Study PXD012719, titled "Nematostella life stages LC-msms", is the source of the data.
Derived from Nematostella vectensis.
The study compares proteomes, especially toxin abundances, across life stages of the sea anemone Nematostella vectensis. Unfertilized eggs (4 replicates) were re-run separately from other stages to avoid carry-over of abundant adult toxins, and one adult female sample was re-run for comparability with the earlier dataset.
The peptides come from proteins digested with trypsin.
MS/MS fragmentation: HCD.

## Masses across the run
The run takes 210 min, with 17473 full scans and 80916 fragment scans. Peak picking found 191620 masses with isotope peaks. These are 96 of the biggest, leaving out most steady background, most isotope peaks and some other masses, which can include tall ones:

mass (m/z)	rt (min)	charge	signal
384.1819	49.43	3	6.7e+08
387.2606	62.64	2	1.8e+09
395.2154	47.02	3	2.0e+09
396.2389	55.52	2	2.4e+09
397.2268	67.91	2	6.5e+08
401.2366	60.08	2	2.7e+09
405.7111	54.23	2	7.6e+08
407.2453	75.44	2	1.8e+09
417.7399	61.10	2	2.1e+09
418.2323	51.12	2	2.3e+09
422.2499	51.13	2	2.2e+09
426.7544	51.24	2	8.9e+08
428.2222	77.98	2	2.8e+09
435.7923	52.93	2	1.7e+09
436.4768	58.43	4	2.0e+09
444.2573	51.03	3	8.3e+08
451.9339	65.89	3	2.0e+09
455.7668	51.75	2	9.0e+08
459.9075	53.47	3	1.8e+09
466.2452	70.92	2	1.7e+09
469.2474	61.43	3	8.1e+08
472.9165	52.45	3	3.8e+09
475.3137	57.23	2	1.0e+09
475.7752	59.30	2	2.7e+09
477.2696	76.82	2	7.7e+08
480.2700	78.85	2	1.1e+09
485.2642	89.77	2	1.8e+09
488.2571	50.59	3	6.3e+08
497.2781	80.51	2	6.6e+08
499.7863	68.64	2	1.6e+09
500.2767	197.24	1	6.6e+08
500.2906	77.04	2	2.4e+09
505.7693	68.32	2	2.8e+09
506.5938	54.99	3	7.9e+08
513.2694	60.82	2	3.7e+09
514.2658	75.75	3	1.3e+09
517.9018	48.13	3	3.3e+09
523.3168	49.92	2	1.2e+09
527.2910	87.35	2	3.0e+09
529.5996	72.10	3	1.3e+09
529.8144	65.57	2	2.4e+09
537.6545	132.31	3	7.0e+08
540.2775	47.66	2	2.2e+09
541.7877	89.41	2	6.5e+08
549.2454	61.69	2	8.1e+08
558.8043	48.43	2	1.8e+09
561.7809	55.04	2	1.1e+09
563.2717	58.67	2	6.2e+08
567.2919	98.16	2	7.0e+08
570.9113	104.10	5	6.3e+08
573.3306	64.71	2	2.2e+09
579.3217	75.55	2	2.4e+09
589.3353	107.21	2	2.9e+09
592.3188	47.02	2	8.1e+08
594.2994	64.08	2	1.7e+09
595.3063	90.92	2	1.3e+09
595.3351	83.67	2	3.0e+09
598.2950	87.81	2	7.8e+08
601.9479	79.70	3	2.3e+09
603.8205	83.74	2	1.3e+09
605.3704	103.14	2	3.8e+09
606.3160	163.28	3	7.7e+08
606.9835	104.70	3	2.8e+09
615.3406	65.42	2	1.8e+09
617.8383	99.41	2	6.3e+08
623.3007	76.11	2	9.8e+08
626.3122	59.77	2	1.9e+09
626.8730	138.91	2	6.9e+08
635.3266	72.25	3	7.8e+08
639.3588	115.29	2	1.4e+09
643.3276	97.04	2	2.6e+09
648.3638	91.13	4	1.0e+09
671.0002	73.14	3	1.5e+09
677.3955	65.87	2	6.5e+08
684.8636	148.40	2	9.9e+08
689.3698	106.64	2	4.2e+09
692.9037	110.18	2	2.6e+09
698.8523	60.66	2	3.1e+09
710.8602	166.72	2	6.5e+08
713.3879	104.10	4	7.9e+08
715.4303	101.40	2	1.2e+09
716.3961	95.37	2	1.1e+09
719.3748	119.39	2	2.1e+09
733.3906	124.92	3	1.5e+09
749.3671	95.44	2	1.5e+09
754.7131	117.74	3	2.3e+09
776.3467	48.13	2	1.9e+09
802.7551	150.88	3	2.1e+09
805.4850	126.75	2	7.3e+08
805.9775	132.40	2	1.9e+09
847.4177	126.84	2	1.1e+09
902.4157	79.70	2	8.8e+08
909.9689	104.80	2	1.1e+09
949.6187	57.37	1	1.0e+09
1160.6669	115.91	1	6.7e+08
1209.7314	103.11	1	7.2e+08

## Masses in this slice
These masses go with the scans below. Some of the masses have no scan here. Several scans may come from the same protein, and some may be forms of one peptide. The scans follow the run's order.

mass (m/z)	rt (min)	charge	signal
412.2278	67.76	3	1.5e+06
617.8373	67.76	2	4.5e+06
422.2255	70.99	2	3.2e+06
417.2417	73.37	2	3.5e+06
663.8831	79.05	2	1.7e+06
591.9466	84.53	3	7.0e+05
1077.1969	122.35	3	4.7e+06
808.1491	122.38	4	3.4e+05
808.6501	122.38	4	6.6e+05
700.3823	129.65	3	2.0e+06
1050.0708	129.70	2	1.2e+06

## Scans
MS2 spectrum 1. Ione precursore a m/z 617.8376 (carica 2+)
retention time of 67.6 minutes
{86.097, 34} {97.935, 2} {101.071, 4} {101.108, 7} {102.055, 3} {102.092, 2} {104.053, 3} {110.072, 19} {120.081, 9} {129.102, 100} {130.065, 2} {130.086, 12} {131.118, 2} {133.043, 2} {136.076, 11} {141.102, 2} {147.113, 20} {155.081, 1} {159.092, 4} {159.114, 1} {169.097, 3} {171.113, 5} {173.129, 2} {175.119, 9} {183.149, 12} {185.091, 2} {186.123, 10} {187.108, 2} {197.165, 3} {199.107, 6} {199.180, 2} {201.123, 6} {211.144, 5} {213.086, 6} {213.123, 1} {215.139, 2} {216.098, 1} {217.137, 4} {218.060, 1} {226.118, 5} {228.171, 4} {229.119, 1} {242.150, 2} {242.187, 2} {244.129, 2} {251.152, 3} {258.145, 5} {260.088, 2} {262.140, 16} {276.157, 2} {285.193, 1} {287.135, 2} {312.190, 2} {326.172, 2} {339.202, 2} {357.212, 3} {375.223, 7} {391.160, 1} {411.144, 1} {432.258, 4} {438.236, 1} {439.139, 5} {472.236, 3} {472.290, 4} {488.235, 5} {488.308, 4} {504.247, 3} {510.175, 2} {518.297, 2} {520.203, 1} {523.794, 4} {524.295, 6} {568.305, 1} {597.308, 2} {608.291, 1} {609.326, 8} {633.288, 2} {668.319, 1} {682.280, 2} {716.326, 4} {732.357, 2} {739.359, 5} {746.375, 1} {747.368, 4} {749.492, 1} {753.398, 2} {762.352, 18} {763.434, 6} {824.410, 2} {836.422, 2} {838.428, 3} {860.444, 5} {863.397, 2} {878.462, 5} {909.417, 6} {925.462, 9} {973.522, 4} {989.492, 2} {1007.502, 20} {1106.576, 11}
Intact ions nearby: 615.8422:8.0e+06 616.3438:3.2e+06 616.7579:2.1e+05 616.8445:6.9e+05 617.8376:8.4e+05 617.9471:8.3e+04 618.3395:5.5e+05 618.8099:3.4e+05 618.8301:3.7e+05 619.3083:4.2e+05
Match: KVEDFQLLDK
ID confidence: 99%
Source protein: Apoptosis-inducing factor 1, mitochondrial (NEMVEDRAFT_v1g79630, A7RFR9)
Ion assignments:
y1	147.113
y2	262.140
y3	375.223
y4	488.308
y6	763.434
y7	878.462
y8	1007.502
y9	1106.576
b2	228.171
b3	357.212
b4	472.236
b6	747.368
b7	860.444
b8	973.522
y1-H2O	129.102
y1-NH3	130.086
y2-H2O	244.129
y8-H2O	989.492
b2-NH3	211.144
b3-H2O	339.202
a1	101.108
p-NH3 2+	609.326
int. DFQ	391.160
int. DFQL	504.247
int. EDFQ	520.203
immonium L/I	86.097
immonium Q	101.071
immonium E	102.055
immonium F	120.081

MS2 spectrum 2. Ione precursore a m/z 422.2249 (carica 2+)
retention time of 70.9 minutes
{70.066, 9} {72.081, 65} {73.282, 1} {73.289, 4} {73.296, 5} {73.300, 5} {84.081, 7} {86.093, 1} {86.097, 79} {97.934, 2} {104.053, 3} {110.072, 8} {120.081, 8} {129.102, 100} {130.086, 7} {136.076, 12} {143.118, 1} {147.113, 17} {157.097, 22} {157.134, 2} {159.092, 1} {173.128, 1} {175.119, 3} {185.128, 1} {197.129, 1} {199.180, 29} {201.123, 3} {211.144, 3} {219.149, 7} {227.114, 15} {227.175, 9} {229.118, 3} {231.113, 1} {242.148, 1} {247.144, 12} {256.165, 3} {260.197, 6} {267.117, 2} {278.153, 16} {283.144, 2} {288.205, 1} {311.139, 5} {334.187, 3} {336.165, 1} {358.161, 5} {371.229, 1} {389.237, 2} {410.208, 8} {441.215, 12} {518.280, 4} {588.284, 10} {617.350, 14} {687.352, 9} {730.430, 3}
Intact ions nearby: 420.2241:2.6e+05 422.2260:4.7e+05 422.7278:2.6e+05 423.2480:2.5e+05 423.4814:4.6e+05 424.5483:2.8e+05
Match: GVVFYMK
ID confidence: 99%
Source protein: Apoptosis-inducing factor 1, mitochondrial (NEMVEDRAFT_v1g79630, A7RFR9)
Ion assignments:
y1	147.113
y2	278.153
y3	441.215
y4	588.284
y5	687.352
b2	157.097
b3	256.165
y1-NH3	130.086
a2	129.102
int. VF-CO	219.149
int. VF	247.144
int. FY-CO	283.144
int. FY	311.139
int. VFY	410.208
immonium V	72.081
immonium K-NH3	84.081
immonium M	104.053
immonium F	120.081
immonium Y	136.076

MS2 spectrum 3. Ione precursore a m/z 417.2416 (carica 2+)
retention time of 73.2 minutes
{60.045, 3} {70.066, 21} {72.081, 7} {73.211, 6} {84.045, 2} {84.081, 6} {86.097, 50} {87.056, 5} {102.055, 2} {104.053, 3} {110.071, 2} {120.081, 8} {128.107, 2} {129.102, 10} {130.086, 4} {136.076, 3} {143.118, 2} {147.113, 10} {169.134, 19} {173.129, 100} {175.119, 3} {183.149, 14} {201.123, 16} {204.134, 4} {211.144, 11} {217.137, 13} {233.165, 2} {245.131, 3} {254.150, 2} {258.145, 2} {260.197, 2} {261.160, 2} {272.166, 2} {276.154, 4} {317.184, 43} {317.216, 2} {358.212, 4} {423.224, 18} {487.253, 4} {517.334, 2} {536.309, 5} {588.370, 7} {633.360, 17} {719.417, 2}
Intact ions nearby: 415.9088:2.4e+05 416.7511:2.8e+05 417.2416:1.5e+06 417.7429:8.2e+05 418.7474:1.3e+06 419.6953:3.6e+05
Match: SLPIFEK
ID confidence: 99%
Source protein: Apoptosis-inducing factor 1, mitochondrial (NEMVEDRAFT_v1g79630, A7RFR9)
Ion assignments:
y1	147.113
y2	276.154
y3	423.224
y4	536.309
y5	633.360
y5 2+	317.184
b2	201.123
y1-H2O	129.102
y1-NH3	130.086
y2-H2O	258.145
a1	60.045
a2	173.129
int. LP-CO	183.149
int. LP	211.144
int. IF-CO	233.165
int. IF	261.160
int. PIF	358.212
int. PIFE	487.253
immonium P	70.066
immonium E-H2O	84.045
immonium K-NH3	84.081
immonium L/I	86.097
immonium E	102.055
immonium F	120.081

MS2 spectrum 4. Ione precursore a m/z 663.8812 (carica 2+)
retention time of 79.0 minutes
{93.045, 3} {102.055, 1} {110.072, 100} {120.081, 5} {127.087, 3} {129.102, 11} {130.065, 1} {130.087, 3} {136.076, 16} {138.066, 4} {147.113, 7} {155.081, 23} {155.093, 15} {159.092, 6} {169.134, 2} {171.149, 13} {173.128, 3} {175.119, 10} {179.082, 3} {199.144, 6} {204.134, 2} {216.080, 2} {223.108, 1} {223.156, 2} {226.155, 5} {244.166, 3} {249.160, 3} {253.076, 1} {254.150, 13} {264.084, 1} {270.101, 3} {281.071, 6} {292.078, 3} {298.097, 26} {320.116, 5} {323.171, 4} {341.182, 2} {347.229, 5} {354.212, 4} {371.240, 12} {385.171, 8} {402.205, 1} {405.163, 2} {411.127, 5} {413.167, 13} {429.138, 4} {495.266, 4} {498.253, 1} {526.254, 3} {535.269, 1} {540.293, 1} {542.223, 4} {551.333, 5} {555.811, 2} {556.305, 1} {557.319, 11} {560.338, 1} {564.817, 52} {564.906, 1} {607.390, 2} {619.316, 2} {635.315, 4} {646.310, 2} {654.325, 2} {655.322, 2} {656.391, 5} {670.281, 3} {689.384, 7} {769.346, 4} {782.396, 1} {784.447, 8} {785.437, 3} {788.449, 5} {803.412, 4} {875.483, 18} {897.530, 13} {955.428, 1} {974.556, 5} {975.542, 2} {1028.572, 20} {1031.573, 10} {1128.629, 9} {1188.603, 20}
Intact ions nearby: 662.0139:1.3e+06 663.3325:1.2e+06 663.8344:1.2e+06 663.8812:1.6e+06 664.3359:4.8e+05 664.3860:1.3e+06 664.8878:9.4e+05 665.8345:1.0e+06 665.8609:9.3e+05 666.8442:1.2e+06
Match: VVPGVSVENVSLK
ID confidence: 90%
Source protein: Apoptosis-inducing factor 1, mitochondrial (NEMVEDRAFT_v1g79630, A7RFR9)
Ion assignments:
y1	147.113
y3	347.229
y5	560.338
y6	689.384
y7	788.449
y8	875.483
y9	974.556
y10	1031.573
y11	1128.629
y11 2+	564.817
b2	199.144
y1-H2O	129.102
y1-NH3	130.087
y11-H2O 2+	555.811
y11-NH3 2+	556.305
a2	171.149
int. VPG	254.150
int. PGVS	341.182
immonium E	102.055
Probably mixed in: HC[+57.0215]MLQVWPVR (2+, m/z 663.33): y1 175.119, b2 298.097, y3 371.240, b3 429.138, b4 542.223, y4 557.319, y5 656.391, b5 670.281, b6 769.346, y6 784.447, y7 897.530, b7 955.428, y8 1028.572, y9 1188.603

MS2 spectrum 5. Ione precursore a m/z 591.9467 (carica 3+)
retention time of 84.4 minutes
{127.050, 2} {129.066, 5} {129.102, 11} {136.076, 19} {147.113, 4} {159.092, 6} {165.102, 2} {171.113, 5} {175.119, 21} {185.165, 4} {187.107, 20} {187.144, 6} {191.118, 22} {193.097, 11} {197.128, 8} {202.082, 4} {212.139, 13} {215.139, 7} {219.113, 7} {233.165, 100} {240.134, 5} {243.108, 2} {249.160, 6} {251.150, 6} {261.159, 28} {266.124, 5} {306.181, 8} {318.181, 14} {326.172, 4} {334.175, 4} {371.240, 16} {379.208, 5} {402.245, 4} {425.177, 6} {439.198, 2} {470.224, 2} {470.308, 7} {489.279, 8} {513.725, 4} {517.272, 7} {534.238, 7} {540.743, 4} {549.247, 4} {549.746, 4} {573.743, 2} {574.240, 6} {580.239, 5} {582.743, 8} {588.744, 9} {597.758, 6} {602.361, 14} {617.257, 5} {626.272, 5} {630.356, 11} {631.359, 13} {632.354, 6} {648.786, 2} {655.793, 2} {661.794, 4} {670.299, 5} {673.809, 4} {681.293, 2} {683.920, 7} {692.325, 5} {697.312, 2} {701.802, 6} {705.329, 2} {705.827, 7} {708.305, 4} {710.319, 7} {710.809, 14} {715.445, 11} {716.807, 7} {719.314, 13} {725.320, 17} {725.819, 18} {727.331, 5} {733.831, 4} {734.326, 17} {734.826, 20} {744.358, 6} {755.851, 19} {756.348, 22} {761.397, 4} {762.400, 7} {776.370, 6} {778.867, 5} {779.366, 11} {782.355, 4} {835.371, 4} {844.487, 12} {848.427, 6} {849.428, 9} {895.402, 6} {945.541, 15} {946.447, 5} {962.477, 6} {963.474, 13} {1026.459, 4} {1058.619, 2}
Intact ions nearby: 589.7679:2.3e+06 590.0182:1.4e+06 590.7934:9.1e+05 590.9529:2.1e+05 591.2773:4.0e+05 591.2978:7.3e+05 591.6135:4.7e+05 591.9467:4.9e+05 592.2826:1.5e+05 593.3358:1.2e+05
Match: unknown
Part of the spectrum fits: AFNSMLDNIR (2+, m/z 590.79): y1 175.119, b2 219.113, y3 402.245, y4 517.272, y5 630.356, y6 761.397, y7 848.427, y8 962.477

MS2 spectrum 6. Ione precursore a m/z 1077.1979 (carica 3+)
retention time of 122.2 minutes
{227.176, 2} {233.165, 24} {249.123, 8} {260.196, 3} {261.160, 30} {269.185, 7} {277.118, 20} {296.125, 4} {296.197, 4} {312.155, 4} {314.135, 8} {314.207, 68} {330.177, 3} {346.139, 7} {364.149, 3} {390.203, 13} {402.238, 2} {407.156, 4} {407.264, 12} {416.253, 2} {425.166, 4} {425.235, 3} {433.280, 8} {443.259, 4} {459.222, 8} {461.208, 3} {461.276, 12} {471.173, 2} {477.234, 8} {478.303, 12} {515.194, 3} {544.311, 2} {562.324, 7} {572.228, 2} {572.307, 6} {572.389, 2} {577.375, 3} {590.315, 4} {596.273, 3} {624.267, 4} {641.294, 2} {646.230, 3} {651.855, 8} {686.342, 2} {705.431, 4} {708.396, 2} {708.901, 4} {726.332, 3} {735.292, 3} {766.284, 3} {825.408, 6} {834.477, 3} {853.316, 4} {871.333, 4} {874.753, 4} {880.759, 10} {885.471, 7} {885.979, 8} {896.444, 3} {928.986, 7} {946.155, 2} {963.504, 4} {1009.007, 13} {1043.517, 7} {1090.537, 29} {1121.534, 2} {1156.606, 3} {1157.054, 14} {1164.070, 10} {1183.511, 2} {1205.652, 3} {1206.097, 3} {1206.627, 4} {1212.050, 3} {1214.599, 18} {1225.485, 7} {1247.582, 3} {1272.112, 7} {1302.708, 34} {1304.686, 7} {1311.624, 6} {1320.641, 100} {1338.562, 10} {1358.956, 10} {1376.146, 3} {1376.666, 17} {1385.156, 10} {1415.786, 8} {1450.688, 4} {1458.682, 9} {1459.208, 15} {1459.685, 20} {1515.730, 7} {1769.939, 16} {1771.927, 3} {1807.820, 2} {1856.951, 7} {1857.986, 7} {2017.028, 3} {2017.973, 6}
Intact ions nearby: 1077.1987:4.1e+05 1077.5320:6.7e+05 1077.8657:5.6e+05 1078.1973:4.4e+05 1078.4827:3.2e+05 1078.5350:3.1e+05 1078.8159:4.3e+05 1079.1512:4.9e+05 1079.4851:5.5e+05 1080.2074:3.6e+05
Match: SILFEPDTFYC[+57.0215]SPQELPNKEEGAVAFLK
ID confidence: 99%
Source protein: Apoptosis-inducing factor 1, mitochondrial (NEMVEDRAFT_v1g79630, A7RFR9)
Ion assignments:
y2	260.196
y3	407.264
y4	478.303
y5	577.375
y7	705.431
y8	834.477
y9	963.504
y11	1205.652
y12	1302.708
y12 2+	651.855
y13	1415.786
y13 2+	708.396
y16	1769.939
y16 2+	885.471
y17	1856.951
y17 2+	928.986
y18	2017.028
y18 2+	1009.007
y19 2+	1090.537
y20 2+	1164.070
y21 2+	1214.599
y22 2+	1272.112
y23 2+	1320.641
y24 2+	1385.156
y25 2+	1458.682
b3	314.207
b4	461.276
b5	590.315
b24 2+	1376.666
y21-NH3 2+	1206.097
y23-H2O 2+	1311.624
y24-H2O 2+	1376.146
b3-H2O	296.197
b4-H2O	443.259
b5-H2O	572.307
a4	433.280
a5	562.324
int. IL	227.176
int. LF-CO	233.165
int. TF	249.123
int. LF	261.160
int. FE	277.118
int. PDT-H2O	296.125
int. PDT	314.135
int. DTF-H2O	346.139
int. DTF	364.149
int. LFE	390.203
int. FYC[+57.0215]	471.173
int. PDTFY	624.267
y13 2+ 13C	708.901
y16 2+ 13C	885.979

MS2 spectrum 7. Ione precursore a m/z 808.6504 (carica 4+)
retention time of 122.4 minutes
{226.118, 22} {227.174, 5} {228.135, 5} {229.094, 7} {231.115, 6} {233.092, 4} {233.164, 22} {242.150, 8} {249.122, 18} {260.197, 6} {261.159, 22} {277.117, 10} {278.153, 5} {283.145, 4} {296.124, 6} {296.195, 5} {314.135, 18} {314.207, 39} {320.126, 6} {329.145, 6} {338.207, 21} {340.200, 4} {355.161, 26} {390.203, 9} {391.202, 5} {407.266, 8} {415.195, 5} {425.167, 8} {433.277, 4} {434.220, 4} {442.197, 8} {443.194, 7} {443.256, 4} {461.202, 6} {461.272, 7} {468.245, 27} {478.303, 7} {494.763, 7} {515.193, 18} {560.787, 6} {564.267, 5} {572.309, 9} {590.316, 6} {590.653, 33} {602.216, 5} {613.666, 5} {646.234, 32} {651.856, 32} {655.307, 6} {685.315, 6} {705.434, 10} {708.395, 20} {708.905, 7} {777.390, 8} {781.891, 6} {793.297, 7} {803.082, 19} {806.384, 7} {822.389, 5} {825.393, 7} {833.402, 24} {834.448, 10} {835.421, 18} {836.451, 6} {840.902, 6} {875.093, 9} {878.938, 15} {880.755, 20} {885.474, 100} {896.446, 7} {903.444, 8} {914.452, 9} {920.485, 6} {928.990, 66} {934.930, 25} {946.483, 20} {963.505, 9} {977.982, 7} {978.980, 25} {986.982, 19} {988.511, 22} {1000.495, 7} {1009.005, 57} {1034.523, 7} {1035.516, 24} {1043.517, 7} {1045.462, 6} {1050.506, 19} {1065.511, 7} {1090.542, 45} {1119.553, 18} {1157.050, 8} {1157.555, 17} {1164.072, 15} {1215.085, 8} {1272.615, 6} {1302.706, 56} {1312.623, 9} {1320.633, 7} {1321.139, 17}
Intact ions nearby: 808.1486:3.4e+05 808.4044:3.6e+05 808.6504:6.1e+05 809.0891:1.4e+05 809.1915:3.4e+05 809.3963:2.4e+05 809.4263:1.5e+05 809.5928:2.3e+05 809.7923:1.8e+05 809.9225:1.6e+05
Match: SILFEPDTFYC[+57.0215]SPQELPNKEEGAVAFLK isolated at M+2
ID confidence: 99%
Source protein: Apoptosis-inducing factor 1, mitochondrial (NEMVEDRAFT_v1g79630, A7RFR9)
Ion assignments:
y2	260.197
y3	407.266
y4	478.303
y7	705.434
y9	963.505
y12	1302.706
y12 2+	651.856
y13 2+	708.395
y16 2+	885.474
y16 3+	590.653
y17 2+	928.990
y18 2+	1009.005
y19 2+	1090.542
y20 2+	1164.072
y23 2+	1320.633
y23 3+	880.755
b3	314.207
b4	461.272
b5	590.316
b8	903.444
b9	1050.506
y9-NH3	946.483
y17-NH3 2+	920.485
y18-NH3 2+	1000.495
b3-H2O	296.195
b5-H2O	572.309
a4	433.277
int. PQ	226.118
int. IL	227.174
int. GAV	228.135
int. LF-CO	233.164
int. AVA	242.150
int. TF	249.122
int. LF	261.159
int. FE	277.117
int. PDT-H2O	296.124
int. PDT	314.135
int. PNK	340.200
int. PQE	355.161
int. LFE	390.203
int. PDTF	461.202
int. PQEL	468.245
int. PNKEEG	655.307
y23 2+ 13C	1321.139

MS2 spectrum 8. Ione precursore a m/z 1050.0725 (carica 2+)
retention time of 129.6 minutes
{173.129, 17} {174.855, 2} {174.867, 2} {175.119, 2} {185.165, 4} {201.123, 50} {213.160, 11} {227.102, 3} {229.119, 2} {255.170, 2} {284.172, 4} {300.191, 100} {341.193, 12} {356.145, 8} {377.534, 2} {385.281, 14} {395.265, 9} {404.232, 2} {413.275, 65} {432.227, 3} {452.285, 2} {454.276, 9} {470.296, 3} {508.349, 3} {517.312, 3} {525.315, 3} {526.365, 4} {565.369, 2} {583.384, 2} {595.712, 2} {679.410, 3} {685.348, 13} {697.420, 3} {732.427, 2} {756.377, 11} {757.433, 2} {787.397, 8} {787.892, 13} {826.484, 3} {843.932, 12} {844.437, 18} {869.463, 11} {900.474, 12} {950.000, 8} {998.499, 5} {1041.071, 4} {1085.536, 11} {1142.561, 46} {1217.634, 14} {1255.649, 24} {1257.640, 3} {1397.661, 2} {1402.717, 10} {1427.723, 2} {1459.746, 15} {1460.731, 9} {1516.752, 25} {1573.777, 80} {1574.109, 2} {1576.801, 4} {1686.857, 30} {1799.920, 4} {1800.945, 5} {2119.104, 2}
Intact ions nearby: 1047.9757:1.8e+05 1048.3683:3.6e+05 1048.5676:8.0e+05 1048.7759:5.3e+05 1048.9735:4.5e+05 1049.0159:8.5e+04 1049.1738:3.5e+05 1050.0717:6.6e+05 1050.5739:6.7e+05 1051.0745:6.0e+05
Match: SIVIIGGGFLGSELAC[+57.0215]ALGHK
ID confidence: 99%
Source protein: Apoptosis-inducing factor 1, mitochondrial (NEMVEDRAFT_v1g79630, A7RFR9)
Ion assignments:
y2	284.172
y3	341.193
y4	454.276
y5	525.315
y6	685.348
y7	756.377
y8	869.463
y9	998.499
y10	1085.536
y11	1142.561
y12	1255.649
y13	1402.717
y14	1459.746
y15	1516.752
y16	1573.777
y16 2+	787.397
y17	1686.857
y17 2+	843.932
y18	1799.920
y18 2+	900.474
y19 2+	950.000
b2	201.123
b3	300.191
b4	413.275
b5	526.365
b6	583.384
b8	697.420
b4-H2O	395.265
b5-H2O	508.349
b6-H2O	565.369
b8-H2O	679.410
b9-H2O	826.484
a2	173.129
a4	385.281
p-H2O 2+	1041.071
int. IV-CO	185.165
int. IV	213.160
y16 2+ 13C	787.892
y17 2+ 13C	844.437

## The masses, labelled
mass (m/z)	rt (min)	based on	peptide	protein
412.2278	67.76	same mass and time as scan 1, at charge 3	KVEDFQLLDK	Apoptosis-inducing factor 1, mitochondrial (A7RFR9)
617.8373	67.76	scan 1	KVEDFQLLDK	Apoptosis-inducing factor 1, mitochondrial (A7RFR9)
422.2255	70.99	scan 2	GVVFYMK	Apoptosis-inducing factor 1, mitochondrial (A7RFR9)
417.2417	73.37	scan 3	SLPIFEK	Apoptosis-inducing factor 1, mitochondrial (A7RFR9)
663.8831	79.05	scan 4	VVPGVSVENVSLK	Apoptosis-inducing factor 1, mitochondrial (A7RFR9)
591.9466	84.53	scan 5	unknown	-
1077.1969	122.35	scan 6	SILFEPDTFYC[+57.0215]SPQELPNKEEGAVAFLK	Apoptosis-inducing factor 1, mitochondrial (A7RFR9)
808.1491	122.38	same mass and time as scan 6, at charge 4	SILFEPDTFYC[+57.0215]SPQELPNKEEGAVAFLK	Apoptosis-inducing factor 1, mitochondrial (A7RFR9)
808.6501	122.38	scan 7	SILFEPDTFYC[+57.0215]SPQELPNKEEGAVAFLK isolated at M+2	Apoptosis-inducing factor 1, mitochondrial (A7RFR9)
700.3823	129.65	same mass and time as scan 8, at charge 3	SIVIIGGGFLGSELAC[+57.0215]ALGHK	Apoptosis-inducing factor 1, mitochondrial (A7RFR9)
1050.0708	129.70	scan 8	SIVIIGGGFLGSELAC[+57.0215]ALGHK	Apoptosis-inducing factor 1, mitochondrial (A7RFR9)

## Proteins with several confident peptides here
- Scans 1, 2, 3, 4, 6, 7 and 8: 6 peptides of Apoptosis-inducing factor 1, mitochondrial (NEMVEDRAFT_v1g79630, A7RFR9). These scans cover residues 93-120, 157-163, 177-186, 193-213, 254-266 and 450-456 of its 501 residues.